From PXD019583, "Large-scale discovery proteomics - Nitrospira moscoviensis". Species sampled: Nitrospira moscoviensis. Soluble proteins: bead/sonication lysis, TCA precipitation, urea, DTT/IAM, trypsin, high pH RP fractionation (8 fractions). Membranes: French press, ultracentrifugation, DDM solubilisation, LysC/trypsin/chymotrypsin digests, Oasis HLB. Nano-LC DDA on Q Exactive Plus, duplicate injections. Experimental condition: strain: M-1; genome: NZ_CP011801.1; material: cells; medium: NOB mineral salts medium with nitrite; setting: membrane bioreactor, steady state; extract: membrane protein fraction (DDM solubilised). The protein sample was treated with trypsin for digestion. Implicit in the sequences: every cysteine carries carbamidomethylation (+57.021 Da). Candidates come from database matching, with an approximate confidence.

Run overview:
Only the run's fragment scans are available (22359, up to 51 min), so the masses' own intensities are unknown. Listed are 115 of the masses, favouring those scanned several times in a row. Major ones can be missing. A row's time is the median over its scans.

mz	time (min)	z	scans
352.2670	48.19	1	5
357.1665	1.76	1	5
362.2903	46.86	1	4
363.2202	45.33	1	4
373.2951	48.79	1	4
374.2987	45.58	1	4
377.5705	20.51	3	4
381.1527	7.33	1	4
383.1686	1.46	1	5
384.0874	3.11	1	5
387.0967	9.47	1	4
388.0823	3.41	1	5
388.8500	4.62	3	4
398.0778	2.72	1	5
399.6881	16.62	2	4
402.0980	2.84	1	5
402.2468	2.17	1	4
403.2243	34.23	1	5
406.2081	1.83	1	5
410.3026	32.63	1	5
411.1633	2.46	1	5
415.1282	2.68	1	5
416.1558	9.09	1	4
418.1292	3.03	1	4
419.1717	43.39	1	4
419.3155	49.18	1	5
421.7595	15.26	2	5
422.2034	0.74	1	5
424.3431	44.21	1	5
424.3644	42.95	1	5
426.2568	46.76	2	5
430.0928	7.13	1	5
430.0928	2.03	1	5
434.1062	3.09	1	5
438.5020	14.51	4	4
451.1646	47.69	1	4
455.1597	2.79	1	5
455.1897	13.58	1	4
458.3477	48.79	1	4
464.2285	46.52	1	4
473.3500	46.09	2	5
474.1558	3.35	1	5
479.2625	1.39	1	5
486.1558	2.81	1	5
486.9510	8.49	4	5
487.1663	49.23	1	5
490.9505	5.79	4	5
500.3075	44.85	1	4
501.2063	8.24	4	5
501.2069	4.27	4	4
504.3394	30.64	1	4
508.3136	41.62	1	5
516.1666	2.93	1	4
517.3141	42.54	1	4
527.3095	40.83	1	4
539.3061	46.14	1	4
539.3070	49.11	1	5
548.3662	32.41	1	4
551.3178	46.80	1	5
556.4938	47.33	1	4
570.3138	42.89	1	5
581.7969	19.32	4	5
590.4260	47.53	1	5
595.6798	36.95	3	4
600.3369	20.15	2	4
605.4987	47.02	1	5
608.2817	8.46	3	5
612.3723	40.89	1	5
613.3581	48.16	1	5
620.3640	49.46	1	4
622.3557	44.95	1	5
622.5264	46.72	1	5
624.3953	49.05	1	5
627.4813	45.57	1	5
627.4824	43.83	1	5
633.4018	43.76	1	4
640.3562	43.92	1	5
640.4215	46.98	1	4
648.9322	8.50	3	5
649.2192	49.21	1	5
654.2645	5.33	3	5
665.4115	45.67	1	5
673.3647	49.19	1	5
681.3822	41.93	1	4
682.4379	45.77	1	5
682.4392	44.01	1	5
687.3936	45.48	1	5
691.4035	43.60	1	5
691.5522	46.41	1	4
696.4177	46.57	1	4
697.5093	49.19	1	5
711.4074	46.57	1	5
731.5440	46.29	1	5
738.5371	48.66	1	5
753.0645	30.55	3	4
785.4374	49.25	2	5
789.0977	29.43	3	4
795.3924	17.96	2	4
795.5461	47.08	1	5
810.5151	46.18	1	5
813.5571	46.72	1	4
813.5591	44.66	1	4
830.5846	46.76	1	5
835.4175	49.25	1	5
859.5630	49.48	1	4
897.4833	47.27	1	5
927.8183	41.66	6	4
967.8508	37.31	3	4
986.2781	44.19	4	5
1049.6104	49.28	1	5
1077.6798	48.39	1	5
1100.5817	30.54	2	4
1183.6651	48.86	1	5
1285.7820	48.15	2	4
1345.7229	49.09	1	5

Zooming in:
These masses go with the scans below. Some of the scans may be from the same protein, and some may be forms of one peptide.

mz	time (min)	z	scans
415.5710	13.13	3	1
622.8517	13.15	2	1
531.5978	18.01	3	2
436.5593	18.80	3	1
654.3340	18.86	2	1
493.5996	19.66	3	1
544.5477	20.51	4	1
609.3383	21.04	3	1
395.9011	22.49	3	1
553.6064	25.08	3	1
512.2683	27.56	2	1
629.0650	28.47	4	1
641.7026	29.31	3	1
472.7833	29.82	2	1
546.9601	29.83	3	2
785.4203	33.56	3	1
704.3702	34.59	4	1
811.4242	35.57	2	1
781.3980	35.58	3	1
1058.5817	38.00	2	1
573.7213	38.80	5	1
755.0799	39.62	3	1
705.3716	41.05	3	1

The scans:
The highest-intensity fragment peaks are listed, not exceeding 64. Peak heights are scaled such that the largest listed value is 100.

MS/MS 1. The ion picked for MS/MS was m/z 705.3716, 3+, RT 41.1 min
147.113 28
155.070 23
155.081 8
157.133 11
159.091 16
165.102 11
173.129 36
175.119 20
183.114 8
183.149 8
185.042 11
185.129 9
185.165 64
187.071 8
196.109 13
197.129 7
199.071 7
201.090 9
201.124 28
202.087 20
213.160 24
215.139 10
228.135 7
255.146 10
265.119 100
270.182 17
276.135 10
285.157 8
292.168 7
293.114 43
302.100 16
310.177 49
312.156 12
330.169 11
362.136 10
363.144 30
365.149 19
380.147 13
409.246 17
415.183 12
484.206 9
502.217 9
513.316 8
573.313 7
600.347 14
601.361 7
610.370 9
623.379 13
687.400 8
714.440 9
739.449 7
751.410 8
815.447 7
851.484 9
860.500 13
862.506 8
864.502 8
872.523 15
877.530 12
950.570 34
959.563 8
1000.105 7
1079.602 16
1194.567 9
Match: YESLADDLKEVLDTLVYK
Probability: 99%
Source protein: protein-glutamate O-methyltransferase (NITMOv2_3903, A0A0K2GH53)
Peak labels:
y1	147.113
y2	310.177
y3	409.246
y5	623.379
y7	851.484
y9	1079.602
b2	293.114
b3	380.147
y2-18	292.168
b3-18	362.136
a2	265.119
int ADD	302.100
int ESL-18	312.156
int ESL	330.169
int LADD	415.183

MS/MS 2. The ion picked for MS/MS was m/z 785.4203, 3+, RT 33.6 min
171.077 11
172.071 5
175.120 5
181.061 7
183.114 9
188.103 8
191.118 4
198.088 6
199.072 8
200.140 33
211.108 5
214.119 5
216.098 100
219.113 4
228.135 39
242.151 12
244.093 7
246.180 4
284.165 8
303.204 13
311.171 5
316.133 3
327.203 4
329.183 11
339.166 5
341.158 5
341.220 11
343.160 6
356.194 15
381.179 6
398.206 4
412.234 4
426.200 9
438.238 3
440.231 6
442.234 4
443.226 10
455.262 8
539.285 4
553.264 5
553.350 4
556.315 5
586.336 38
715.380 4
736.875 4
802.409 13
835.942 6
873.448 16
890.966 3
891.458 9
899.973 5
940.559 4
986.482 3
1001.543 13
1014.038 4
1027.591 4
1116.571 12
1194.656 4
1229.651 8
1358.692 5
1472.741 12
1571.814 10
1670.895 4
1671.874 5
Match: TNINIQVVNELDKASEPWGVK
Probability: 99%
Source protein: Stomatin-like protein 2 (Stoml, A0A0K2GK56)
Peak labels:
y2	246.180
y3	303.204
y5	586.336
y6	715.380
y7	802.409
y8	873.448
y9	1001.543
y10	1116.571
y11	1229.651
y12	1358.692
y13	1472.741
y13^2+	736.875
y14	1571.814
y15^2+	835.942
y16^2+	899.973
b2	216.098
b3	329.183
b4	443.226
b5	556.315
y16-18^2+	890.966
y16-17^2+	891.458
b2-18	198.088
b2-17	199.072
b3-18	311.171
b4-17	426.200
b5-17	539.285
a2	188.103
int KA	200.140
int VN	214.119
int NI	228.135
int IQ	242.151
int NE	244.093
int QVV	327.203
int INI	341.220
int VNE	343.160
int NIQ	356.194
int PWGV	440.231
int VVNE	442.234
int NINI	455.262

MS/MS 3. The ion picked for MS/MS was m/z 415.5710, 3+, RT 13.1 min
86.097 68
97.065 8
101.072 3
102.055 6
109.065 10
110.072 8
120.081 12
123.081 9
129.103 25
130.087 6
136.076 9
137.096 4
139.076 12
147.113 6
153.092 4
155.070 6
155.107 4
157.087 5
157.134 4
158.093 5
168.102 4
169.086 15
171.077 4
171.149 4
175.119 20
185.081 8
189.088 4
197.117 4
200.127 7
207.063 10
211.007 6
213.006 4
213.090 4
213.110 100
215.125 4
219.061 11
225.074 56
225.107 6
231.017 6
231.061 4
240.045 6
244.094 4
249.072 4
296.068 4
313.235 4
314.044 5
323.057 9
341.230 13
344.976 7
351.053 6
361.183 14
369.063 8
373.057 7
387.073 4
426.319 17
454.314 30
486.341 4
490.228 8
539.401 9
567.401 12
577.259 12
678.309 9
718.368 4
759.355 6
Match: RALILTSEGER
Probability: 99%
Source protein: Stomatin-like protein 2 (Stoml, A0A0K2GK56)
Peak labels:
y1	175.119
y3	361.183
y4	490.228
y5	577.259
y6	678.309
b3	341.230
b4	454.314
b5	567.401
y1-17	158.093
a3	313.235
a4	426.319
a5	539.401
immonium L/I	86.097
immonium E	102.055

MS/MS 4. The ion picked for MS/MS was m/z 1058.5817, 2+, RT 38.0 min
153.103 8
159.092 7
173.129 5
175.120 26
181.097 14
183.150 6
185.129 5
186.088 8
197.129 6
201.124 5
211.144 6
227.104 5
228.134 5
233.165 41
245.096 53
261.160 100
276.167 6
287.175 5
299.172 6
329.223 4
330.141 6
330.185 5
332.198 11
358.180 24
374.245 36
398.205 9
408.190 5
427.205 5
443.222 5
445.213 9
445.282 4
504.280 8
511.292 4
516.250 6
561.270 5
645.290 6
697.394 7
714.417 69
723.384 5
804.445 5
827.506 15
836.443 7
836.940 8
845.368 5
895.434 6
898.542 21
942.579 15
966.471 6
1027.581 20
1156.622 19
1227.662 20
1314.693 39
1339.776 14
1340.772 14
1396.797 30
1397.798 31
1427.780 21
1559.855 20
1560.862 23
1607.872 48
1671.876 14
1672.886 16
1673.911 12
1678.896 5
Match: IFLAPM(ox)LSAEEALPLSLER
Probability: 90%
Source protein: CHASE3 domain-containing protein (NITMOv2_4532, A0A0K2GJ01)
Peak labels:
y1	175.120
y4	504.280
y6	714.417
y7	827.506
y8	898.542
y9	1027.581
y10	1156.622
y11	1227.662
y12	1314.693
y13	1427.780
y15	1671.876
y15^2+	836.443
b2	261.160
b3	374.245
b4	445.282
y6-17	697.394
y15-64	1607.872
y16-64	1678.896
a2	233.165
int LS-28	173.129
int LP-28	183.150
int LA	185.129
int LS	201.124
int LP	211.144
int PM(ox)	245.096
int FLA	332.198
int PM(ox)L	358.180
int PM(ox)LS	445.213
int PM(ox)LSA	516.250
int PM(ox)LSAE	645.290
y15^2+ M+1	836.940
y15 M+1	1672.886

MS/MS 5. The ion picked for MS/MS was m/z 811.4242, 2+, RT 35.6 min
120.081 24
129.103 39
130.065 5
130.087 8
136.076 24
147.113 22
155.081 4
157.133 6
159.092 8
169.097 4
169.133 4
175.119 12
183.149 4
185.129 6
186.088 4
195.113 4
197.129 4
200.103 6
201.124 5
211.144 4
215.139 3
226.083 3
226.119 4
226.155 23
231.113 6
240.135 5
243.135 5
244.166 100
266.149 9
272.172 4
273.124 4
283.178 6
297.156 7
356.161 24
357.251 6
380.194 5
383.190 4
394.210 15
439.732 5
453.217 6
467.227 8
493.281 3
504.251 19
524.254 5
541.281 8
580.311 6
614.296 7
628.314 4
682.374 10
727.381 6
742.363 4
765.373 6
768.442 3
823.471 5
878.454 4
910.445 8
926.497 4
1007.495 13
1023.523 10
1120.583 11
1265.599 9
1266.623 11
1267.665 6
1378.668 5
Match: (pyro)-QFPPAQFSHLEIPK
Probability: 99%
Source protein: CHASE3 domain-containing protein (NITMOv2_4532, A0A0K2GJ01)
Peak labels:
y1	147.113
y2	244.166
y3	357.251
y7	823.471
y12^2+	682.374
b3	356.161
b4	453.217
b5	524.254
b11	1265.599
b12	1378.668
y1-18	129.103
y1-17	130.087
y2-18	226.155
a2	231.113
int PPA	266.149
int PAQ	297.156
int HLE	380.194
int PPAQ	394.210
int SHLE	467.227
int HLEI	493.281
int PPAQF	541.281
int PPAQFS	628.314
immonium F	120.081

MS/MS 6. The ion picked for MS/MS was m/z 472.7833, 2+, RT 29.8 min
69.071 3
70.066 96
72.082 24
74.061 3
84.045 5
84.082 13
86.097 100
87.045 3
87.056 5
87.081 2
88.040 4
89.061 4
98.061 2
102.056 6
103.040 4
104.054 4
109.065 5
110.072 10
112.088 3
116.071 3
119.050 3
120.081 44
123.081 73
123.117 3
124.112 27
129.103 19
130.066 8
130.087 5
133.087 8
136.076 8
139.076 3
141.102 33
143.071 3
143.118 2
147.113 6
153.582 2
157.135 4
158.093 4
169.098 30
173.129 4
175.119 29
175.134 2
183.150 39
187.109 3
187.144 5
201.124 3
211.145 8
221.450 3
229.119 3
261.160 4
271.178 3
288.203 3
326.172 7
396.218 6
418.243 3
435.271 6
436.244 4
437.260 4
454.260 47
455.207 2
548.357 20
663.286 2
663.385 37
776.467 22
Match: APIDLFLR
Probability: 99%
Source protein: protein-glutamate O-methyltransferase (NITMOv2_3903, A0A0K2GH53)
Peak labels:
y1	175.119
y2	288.203
y3	435.271
y4	548.357
y5	663.385
y6	776.467
y7^2+	437.260
b2	169.098
y1-17	158.093
y2-17	271.178
y3-17	418.243
a2	141.102
int PI-28	183.150
int ID-28	201.124
int PI	211.145
int ID	229.119
int LF	261.160
int PID	326.172
immonium P	70.066
immonium L/I	86.097
immonium D	88.040
immonium R-17	112.088
immonium F	120.081

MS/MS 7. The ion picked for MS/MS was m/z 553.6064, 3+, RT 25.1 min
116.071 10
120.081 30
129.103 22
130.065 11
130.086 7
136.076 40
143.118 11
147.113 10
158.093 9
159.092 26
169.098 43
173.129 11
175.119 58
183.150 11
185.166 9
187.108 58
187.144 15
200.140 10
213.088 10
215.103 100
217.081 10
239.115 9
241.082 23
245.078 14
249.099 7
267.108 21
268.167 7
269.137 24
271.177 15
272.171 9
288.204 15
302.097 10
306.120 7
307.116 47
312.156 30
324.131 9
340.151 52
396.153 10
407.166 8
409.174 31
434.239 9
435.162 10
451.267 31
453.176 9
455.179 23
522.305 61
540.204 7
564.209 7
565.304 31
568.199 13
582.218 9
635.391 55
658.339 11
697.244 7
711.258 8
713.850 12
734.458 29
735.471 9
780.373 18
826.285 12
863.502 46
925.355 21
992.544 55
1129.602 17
Match: VDEGEHEEVLAYLR
Probability: 99%
Source protein: CHASE3 domain-containing protein (NITMOv2_4532, A0A0K2GJ01)
Peak labels:
y1	175.119
y2	288.204
y3	451.267
y4	522.305
y5	635.391
y6	734.458
y7	863.502
y8	992.544
y9	1129.602
y9^2+	565.304
y11^2+	658.339
y13^2+	780.373
b2	215.103
b8	925.355
y1-17	158.093
y2-17	271.177
y3-17	434.239
y12-18^2+	713.850
a2	187.108
int DE-28	217.081
int EH-28	239.115
int DE	245.078
int EH-18	249.099
int EH	267.108
int DEG	302.097
int GEH-18	306.120
int GEH	324.131
int EHE	396.153
int EGEH	453.176
immonium Y	136.076

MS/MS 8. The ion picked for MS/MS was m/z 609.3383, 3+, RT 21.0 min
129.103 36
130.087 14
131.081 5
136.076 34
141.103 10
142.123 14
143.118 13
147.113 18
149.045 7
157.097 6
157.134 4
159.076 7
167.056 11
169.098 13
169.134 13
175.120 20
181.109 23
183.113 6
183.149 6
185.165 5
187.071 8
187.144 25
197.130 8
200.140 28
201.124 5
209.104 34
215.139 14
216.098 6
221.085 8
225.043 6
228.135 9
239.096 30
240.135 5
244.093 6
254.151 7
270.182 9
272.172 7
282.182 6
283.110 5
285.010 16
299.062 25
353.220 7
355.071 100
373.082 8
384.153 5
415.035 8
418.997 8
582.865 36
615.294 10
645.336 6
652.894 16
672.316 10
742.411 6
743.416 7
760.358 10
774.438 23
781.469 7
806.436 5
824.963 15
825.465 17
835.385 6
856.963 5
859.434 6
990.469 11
Match: ITGGEGM(ox)PVGIGTIVRPR
Probability: 90%
Source protein: protein-glutamate O-methyltransferase (NITMOv2_3903, A0A0K2GH53)
Peak labels:
y1	175.120
y2	272.172
y11^2+	582.865
y16^2+	806.436
y17^2+	856.963
b2	215.139
y7-17	781.469
y16-64^2+	774.438
y17-64^2+	824.963
b2-18	197.130
b3-18	254.151
a2	187.144
y17-64^2+ M+1	825.465

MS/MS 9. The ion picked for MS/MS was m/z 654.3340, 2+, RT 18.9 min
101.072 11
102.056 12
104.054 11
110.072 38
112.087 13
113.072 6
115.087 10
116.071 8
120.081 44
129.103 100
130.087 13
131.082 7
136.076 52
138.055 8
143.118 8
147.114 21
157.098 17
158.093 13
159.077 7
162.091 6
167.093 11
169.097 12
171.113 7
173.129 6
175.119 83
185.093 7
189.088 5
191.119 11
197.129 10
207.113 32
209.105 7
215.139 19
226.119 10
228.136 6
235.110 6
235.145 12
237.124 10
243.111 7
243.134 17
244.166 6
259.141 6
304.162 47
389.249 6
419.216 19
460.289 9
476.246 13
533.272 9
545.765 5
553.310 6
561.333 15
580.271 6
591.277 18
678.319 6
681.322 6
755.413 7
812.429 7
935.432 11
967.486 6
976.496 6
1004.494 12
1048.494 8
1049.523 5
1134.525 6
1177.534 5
Match: IELDRTFEER
Probability: 99%
Source protein: Stomatin-like protein 2 (Stoml, A0A0K2GK56)
Peak labels:
y1	175.119
y2	304.162
y4	580.271
y5	681.322
y6^2+	419.216
y8^2+	533.272
b2	243.134
y1-17	158.093
y7-17	935.432
a2	215.139
immonium E	102.056
immonium R-17	112.087
immonium F	120.081

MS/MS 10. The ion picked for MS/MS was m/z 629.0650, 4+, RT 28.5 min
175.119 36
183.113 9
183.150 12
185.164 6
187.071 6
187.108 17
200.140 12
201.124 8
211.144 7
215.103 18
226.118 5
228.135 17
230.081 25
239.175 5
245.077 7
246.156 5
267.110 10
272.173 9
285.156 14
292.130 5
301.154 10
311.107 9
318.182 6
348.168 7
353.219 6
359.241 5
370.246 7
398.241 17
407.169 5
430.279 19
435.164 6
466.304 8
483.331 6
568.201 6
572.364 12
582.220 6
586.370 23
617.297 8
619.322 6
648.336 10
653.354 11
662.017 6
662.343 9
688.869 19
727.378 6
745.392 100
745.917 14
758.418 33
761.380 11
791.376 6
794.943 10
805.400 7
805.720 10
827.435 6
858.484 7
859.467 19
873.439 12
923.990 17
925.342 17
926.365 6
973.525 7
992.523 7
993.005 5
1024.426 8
Compared with scan 7, the neutral mass is about 854.43 Da heavier. The peaks in common include that scan's b2 and y1. Shifted by that mass, divided by the ion's charge: scan 7's y9^2+ to 992.523 (y18^2+ here).
Match: VDEGEHEEVLAYLRN(deam)GDGVALAR
Probability: 98%
Source protein: CHASE3 domain-containing protein (NITMOv2_4532, A0A0K2GJ01)
Peak labels:
y1	175.119
y2	246.156
y3	359.241
y4	430.279
y6	586.370
y8	758.418
y9	873.439
y12^2+	653.354
y13^2+	688.869
y15^2+	794.943
y16^2+	859.467
y17^2+	923.990
y18^2+	992.523
y18^3+	662.017
y22^3+	805.400
b2	215.103
b9	1024.426
a2	187.108
int GVA	228.135

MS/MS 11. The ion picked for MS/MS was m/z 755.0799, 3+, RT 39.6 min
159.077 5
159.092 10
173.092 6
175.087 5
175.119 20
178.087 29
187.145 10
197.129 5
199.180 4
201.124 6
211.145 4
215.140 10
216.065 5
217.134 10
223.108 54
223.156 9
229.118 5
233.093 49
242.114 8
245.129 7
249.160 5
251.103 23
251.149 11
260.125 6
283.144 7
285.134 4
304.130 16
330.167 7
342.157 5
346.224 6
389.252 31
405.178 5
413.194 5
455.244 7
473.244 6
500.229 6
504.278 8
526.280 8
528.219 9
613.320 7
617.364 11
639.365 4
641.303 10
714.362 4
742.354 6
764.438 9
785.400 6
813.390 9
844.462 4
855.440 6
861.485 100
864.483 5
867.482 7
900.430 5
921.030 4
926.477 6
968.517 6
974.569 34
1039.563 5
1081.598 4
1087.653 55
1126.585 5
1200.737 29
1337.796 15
Match: YSATLDAGFHILLPFIDTIR
Probability: 99%
Source protein: Stomatin-like protein 2 (Stoml, A0A0K2GK56)
Peak labels:
y1	175.119
y3	389.252
y4	504.278
y5	617.364
y6	764.438
y7	861.485
y8	974.569
y9	1087.653
y10	1200.737
y11	1337.796
y15^2+	864.483
y16^2+	921.030
b2	251.103
y7-17	844.462
b2-18	233.093
b3-18	304.130
b4-18	405.178
a2	223.108
int SA	159.077
int AT	173.092
int TL-28	187.145
int TL-18	197.129
int LD-28	201.124
int LP	211.145
int TL	215.140
int PF-28	217.134
int HI-28	223.156
int LD	229.118
int SAT-18	242.114
int PF	245.129
int HI	251.149
int SAT	260.125
int FH	285.134
int TLD	330.167
int GFH	342.157
int AGFH	413.194
int GFHI	455.244

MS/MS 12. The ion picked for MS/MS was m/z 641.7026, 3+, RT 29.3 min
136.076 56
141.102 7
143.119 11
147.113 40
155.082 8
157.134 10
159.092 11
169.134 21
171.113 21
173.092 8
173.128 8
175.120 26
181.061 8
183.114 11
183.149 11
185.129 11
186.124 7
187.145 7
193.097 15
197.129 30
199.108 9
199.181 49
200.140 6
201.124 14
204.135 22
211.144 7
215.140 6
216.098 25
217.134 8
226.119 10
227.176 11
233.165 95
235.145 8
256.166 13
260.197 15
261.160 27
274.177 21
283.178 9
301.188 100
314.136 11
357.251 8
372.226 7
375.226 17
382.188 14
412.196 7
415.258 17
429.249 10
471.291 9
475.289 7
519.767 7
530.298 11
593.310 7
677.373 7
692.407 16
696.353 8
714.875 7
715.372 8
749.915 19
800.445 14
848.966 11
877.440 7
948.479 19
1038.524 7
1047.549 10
Match: LIPTDVGRPISDIATNLK
Probability: 90%
Source protein: protein-glutamate O-methyltransferase (NITMOv2_3903, A0A0K2GH53)
Peak labels:
y1	147.113
y2	260.197
y4	475.289
y13^2+	692.407
y14^2+	749.915
y15^2+	800.445
y16^2+	848.966
b2	227.176
a2	199.181

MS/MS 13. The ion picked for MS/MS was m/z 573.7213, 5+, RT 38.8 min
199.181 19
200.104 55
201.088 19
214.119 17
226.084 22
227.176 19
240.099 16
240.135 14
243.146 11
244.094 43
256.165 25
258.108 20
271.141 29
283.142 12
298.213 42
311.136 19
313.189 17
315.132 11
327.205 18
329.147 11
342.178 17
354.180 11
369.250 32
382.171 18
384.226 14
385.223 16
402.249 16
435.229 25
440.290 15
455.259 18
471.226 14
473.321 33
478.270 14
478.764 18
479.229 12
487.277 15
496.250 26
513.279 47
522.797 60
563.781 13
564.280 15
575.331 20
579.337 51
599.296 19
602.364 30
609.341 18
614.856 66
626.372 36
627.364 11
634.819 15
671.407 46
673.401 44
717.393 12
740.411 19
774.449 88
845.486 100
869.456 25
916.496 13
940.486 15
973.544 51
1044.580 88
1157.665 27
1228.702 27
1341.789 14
Match: KQQQINEAEGAAAAILAIAQATAEGLRK
Probability: 99%
Source protein: Stomatin-like protein 2 (Stoml, A0A0K2GK56)
Peak labels:
y4	473.321
y5	602.364
y6	673.401
y7	774.449
y8	845.486
y9	973.544
y9^2+	487.277
y10	1044.580
y10^2+	522.797
y11	1157.665
y11^2+	579.337
y12	1228.702
y12^2+	614.856
y13	1341.789
y13^2+	671.407
b3	385.223
b4	513.279
b5	626.372
b6	740.411
b7	869.456
b7^2+	435.229
b8	940.486
b10^2+	563.781
b11^2+	599.296
b12^2+	634.819
y9-18^2+	478.270
y9-17^2+	478.764
b2-17	240.135
b4-17	496.250
b5-17	609.341
int IL-28	199.181
int AQ	200.104
int EA	201.088
int AAA	214.119
int NE-18	226.084
int IL	227.176
int AEG-18	240.099
int NE	244.094
int AAI	256.165
int AEG	258.108
int AQA	271.141
int AIL	298.213
int IAQ	313.189
int NEA	315.132
int AAAI	327.205
int AEGA	329.147
int AAIL	369.250
int AIAQ	384.226
b10^2+ M+1	564.280

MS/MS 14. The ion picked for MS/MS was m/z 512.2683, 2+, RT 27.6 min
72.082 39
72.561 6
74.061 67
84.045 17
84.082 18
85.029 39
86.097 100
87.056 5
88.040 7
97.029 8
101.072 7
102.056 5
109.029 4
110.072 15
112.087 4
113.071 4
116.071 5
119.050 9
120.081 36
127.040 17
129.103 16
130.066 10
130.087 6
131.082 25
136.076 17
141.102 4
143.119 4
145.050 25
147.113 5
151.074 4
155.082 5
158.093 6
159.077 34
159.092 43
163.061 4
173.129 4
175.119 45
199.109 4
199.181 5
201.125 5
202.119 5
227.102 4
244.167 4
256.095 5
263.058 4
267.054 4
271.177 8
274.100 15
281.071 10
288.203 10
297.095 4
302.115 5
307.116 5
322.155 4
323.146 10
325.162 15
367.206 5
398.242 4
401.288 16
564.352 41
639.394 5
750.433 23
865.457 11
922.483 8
Match: TGDWYLLR
Probability: 99%
Source protein: protein-glutamate O-methyltransferase (NITMOv2_3903, A0A0K2GH53)
Peak labels:
y1	175.119
y2	288.203
y3	401.288
y4	564.352
y5	750.433
y6	865.457
y7	922.483
b2	159.077
y1-17	158.093
y2-17	271.177
y5-17^2+	367.206
b3-18	256.095
a1	74.061
a2	131.082
int DW	302.115
immonium L/I	86.097
immonium D	88.040
immonium R-17	112.087
immonium Y	136.076
immonium W	159.092

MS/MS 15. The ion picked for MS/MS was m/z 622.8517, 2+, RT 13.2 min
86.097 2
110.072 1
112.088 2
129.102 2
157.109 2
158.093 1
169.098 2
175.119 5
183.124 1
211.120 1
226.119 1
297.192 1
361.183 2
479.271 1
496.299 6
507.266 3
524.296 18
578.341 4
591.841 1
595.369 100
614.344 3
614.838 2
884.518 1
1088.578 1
Match: RALILTSEGER
Probability: 90%
Source protein: Stomatin-like protein 2 (Stoml, A0A0K2GK56)
Peak labels:
y1	175.119
y3	361.183
y10	1088.578
b8	884.518
y1-18	157.109
y1-17	158.093
b2-17	211.120
prec-17^2+	614.344
immonium L/I	86.097
immonium R-17	112.088

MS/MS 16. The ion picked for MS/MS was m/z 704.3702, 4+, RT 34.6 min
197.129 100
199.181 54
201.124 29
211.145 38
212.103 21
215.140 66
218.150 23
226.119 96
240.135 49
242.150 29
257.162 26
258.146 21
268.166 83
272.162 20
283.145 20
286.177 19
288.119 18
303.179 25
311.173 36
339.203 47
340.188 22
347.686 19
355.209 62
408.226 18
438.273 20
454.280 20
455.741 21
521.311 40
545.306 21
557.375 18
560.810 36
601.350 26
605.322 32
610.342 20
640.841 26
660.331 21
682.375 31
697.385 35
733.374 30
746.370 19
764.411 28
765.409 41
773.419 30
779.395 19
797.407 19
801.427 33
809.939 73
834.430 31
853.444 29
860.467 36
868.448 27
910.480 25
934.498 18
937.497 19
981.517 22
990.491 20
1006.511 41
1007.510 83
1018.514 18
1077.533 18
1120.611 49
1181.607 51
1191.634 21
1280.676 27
Match: GNTTLQFYGLTPQLVEAIADRNHQK
Probability: 90%
Source protein: C-methyltransferase (NITMOv2_3502, A0A0K2GGB2)
Peak labels:
y5	682.375
y6	797.407
y7	868.448
y8	981.517
y10	1181.607
y11	1280.676
y11^2+	640.841
y12^2+	697.385
y14^2+	809.939
y15^2+	860.467
y2-18	257.162
y2-17	258.146
y6-18	779.395
y14-17^2+	801.427
b10-18	1077.533
int GLT	272.162
int PQL	339.203
int PQLV	438.273

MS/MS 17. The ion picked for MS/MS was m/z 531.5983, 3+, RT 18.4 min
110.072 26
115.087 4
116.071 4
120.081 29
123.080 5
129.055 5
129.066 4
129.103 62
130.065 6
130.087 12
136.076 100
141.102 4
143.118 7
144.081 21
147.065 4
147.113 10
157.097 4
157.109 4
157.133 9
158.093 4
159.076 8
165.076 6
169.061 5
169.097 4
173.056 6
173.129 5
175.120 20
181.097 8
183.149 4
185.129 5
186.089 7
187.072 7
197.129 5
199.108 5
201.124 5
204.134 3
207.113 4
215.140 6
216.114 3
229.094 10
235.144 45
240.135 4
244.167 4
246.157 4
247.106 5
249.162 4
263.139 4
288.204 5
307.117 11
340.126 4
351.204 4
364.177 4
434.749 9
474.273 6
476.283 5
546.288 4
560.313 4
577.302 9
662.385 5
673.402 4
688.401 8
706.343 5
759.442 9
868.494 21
Match: no peptide assigned

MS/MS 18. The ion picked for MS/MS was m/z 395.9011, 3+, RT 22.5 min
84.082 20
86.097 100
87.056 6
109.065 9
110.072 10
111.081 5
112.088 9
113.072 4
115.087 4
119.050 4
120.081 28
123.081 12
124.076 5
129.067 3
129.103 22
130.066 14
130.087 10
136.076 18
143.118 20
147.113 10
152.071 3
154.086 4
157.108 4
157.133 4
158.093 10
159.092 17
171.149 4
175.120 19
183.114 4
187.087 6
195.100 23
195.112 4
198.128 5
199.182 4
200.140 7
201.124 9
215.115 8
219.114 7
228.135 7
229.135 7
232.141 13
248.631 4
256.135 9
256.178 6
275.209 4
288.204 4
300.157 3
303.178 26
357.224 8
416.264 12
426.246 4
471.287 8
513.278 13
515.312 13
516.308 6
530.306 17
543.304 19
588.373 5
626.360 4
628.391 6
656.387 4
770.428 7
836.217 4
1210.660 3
Match: RVTWLNLAGR
Probability: 99%
Source protein: protein-glutamate O-methyltransferase (NITMOv2_3903, A0A0K2GH53)
Peak labels:
y1	175.120
y2	232.141
y3	303.178
y4	416.264
y5	530.306
b2	256.178
b3	357.224
b4	543.304
b5	656.387
b6	770.428
y1-18	157.108
y1-17	158.093
y2-17	215.115
y5-17	513.278
y6-17	626.360
a4	515.312
a5	628.391
int AG	129.067
int VT-18	183.114
int LN-28	200.140
int VT	201.124
int LN	228.135
immonium L/I	86.097
immonium N	87.056
immonium R-17	112.088
immonium W	159.092

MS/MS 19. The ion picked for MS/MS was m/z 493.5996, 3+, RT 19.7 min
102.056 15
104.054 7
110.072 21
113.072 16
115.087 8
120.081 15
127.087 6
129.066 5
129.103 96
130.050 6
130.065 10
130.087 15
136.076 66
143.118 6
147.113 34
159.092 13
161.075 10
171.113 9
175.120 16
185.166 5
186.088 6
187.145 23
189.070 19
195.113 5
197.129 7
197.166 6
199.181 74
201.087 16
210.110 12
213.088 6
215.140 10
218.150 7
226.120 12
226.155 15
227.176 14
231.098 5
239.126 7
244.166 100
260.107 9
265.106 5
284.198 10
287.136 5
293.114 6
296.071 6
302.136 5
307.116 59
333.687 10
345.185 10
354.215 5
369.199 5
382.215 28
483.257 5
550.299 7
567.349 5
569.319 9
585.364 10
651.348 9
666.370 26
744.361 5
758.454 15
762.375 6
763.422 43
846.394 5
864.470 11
Match: LIGMAETPPSLHGR
Probability: 99%
Source protein: CHASE3 domain-containing protein (NITMOv2_4532, A0A0K2GJ01)
Peak labels:
y1	175.120
y3	369.199
y5	569.319
y6	666.370
y6^2+	333.687
y7	763.422
y7^2+	382.215
y8	864.470
b2	227.176
b3	284.198
a2	199.181
int GMA	260.107
int AET	302.136
immonium E	102.056
immonium M	104.054
immonium H	110.072

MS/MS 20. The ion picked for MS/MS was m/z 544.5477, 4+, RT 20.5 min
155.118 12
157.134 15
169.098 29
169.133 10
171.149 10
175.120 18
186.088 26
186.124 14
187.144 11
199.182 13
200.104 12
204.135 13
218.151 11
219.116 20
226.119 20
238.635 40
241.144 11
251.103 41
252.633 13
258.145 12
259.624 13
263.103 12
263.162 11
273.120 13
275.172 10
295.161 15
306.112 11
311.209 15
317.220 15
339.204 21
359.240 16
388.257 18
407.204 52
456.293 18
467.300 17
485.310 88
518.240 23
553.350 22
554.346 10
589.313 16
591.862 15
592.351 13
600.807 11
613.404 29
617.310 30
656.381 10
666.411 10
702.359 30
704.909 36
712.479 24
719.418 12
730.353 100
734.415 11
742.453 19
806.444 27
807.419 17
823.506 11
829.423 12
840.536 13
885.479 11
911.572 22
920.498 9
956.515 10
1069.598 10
Match: unknown

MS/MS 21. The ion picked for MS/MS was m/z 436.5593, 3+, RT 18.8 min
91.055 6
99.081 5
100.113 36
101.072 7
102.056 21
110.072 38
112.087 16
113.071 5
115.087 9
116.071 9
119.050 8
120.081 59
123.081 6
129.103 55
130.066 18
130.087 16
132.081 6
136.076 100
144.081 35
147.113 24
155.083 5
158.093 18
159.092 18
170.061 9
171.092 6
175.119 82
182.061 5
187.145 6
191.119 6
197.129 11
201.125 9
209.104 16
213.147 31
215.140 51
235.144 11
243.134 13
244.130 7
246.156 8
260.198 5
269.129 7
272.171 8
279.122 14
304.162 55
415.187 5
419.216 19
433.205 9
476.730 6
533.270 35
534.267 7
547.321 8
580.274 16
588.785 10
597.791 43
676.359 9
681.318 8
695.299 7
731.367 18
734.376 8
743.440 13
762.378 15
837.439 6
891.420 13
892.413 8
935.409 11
Same neutral mass as scan 9, in a different charge state and at about the same time. The peaks in common include scan 9's b2, y1, y2, y4, y5, y6^2+ and y8^2+.
Match: IELDRTFEER
Probability: 99%
Source protein: Stomatin-like protein 2 (Stoml, A0A0K2GK56)
Peak labels:
y1	175.119
y2	304.162
y3	433.205
y4	580.274
y5	681.318
y6^2+	419.216
y7^2+	476.730
y8^2+	533.270
y9^2+	597.791
b2	243.134
y1-17	158.093
y9-18^2+	588.785
a2	215.140
int RTFE	534.267
immonium E	102.056
immonium R-17	112.087
immonium F	120.081

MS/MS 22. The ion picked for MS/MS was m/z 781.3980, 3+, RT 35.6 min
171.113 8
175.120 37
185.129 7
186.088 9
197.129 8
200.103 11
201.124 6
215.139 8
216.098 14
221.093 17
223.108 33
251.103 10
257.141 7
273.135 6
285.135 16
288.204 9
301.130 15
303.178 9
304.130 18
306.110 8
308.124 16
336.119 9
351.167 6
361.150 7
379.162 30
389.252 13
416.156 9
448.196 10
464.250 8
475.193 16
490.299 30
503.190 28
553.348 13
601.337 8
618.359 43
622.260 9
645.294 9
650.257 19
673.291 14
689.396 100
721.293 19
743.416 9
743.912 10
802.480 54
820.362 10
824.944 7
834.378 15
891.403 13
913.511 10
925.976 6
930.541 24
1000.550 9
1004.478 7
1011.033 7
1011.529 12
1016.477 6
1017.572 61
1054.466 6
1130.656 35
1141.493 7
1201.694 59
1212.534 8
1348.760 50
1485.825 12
Match: ASYGISDYHFALSQLAQTTLR
Probability: 99%
Source protein: Stomatin-like protein 2 (Stoml, A0A0K2GK56)
Peak labels:
y1	175.120
y2	288.204
y3	389.252
y4	490.299
y5	618.359
y6	689.396
y7	802.480
y8	930.541
y9	1017.572
y10	1130.656
y11	1201.694
y12	1348.760
y13	1485.825
y13^2+	743.416
y14^2+	824.944
y16^2+	925.976
y18^2+	1011.033
b4	379.162
b10	1141.493
b11	1212.534
y8-17	913.511
y9-17	1000.550
b3-18	304.130
b4-18	361.150
a4	351.167
int GI	171.113
int AL	185.129
int TL-18	197.129
int AQ	200.103
int IS	201.124
int TL	215.139
int SQ	216.098
int YG	221.093
int SY-28	223.108
int SY	251.103
int HF-28	257.141
int YH-28	273.135
int HF	285.135
int YH	301.130
int SYG	308.124
int DYH	416.156
int YHF	448.196
int SDYH	503.190
y13^2+ M+1	743.912
y18^2+ M+1	1011.529

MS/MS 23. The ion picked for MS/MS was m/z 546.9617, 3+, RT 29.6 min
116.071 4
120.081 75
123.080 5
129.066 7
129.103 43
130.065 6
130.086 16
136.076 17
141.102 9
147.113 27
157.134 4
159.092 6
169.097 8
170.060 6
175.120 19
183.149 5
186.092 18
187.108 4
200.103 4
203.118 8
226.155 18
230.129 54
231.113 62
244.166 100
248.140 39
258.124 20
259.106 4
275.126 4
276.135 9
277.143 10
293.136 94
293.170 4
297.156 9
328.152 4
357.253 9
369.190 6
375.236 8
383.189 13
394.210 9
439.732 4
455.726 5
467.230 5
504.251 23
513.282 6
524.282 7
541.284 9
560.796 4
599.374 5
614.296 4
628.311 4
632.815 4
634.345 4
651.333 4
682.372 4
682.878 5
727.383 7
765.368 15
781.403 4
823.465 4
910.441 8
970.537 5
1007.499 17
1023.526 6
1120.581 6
Relative to scan 5, this peptide measures about 17.03 Da heavier. Shared peaks include scan 5's y1, y2, y3, y7 and y12^2+. Moved by the same mass: scan 5's b5 to 541.284.
Match: QFPPAQFSHLEIPK
Probability: 99%
Source protein: CHASE3 domain-containing protein (NITMOv2_4532, A0A0K2GJ01)
Peak labels:
y1	147.113
y2	244.166
y3	357.253
y5	599.374
y7	823.465
y8	970.537
y12^2+	682.372
b2	276.135
b5	541.284
y1-18	129.103
y1-17	130.086
y2-18	226.155
b2-18	258.124
b2-17	259.106
b6-18	651.333
b11-18^2+	632.815
a2	248.140
a5	513.282
int PAQ	297.156
int PPAQ	394.210
int PPAQFS	628.311
immonium F	120.081
y12^2+ M+1	682.878

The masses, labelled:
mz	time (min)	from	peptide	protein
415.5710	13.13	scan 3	RALILTSEGER	Stoml
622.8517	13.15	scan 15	RALILTSEGER	Stoml
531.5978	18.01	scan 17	unassigned	-
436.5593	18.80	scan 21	IELDRTFEER	Stoml
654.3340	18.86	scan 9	IELDRTFEER	Stoml
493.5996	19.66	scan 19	LIGMAETPPSLHGR	CHASE3 domain-containing protein (A0A0K2GJ01)
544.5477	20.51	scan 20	unassigned	-
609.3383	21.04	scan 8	ITGGEGM(ox)PVGIGTIVRPR	protein-glutamate O-methyltransferase (A0A0K2GH53)
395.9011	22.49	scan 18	RVTWLNLAGR	protein-glutamate O-methyltransferase (A0A0K2GH53)
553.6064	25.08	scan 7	VDEGEHEEVLAYLR	CHASE3 domain-containing protein (A0A0K2GJ01)
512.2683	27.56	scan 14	TGDWYLLR	protein-glutamate O-methyltransferase (A0A0K2GH53)
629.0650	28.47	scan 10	VDEGEHEEVLAYLRN(deam)GDGVALAR	CHASE3 domain-containing protein (A0A0K2GJ01)
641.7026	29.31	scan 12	LIPTDVGRPISDIATNLK	protein-glutamate O-methyltransferase (A0A0K2GH53)
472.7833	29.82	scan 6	APIDLFLR	protein-glutamate O-methyltransferase (A0A0K2GH53)
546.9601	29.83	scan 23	QFPPAQFSHLEIPK	CHASE3 domain-containing protein (A0A0K2GJ01)
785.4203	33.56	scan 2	TNINIQVVNELDKASEPWGVK	Stoml
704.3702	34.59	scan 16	GNTTLQFYGLTPQLVEAIADRNHQK	C-methyltransferase (A0A0K2GGB2)
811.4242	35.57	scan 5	(pyro)-QFPPAQFSHLEIPK	CHASE3 domain-containing protein (A0A0K2GJ01)
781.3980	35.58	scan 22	ASYGISDYHFALSQLAQTTLR	Stoml
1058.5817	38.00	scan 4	IFLAPM(ox)LSAEEALPLSLER	CHASE3 domain-containing protein (A0A0K2GJ01)
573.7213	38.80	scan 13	KQQQINEAEGAAAAILAIAQATAEGLRK	Stoml
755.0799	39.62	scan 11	YSATLDAGFHILLPFIDTIR	Stoml
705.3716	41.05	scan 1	YESLADDLKEVLDTLVYK	protein-glutamate O-methyltransferase (A0A0K2GH53)

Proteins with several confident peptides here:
- Scans 1, 6, 8, 12, 14 and 18: 6 peptides of protein-glutamate O-methyltransferase (NITMOv2_3903, A0A0K2GH53). These scans cover residues 138-145, 793-828, 836-843, 967-976 and 1094-1111 of its 1116 residues.
- Scans 2, 3, 9, 11, 13, 15, 21 and 22: 6 peptides of Stomatin-like protein 2 (Stoml, A0A0K2GK56). These scans cover residues 40-59, 100-120, 126-156, 186-196 and 218-245 of its 312 residues.
- Scans 4, 5, 7, 10, 19 and 23: 5 peptides of CHASE3 domain-containing protein (NITMOv2_4532, A0A0K2GJ01). These scans cover residues 77-109, 131-153 and 169-182 of its 213 residues.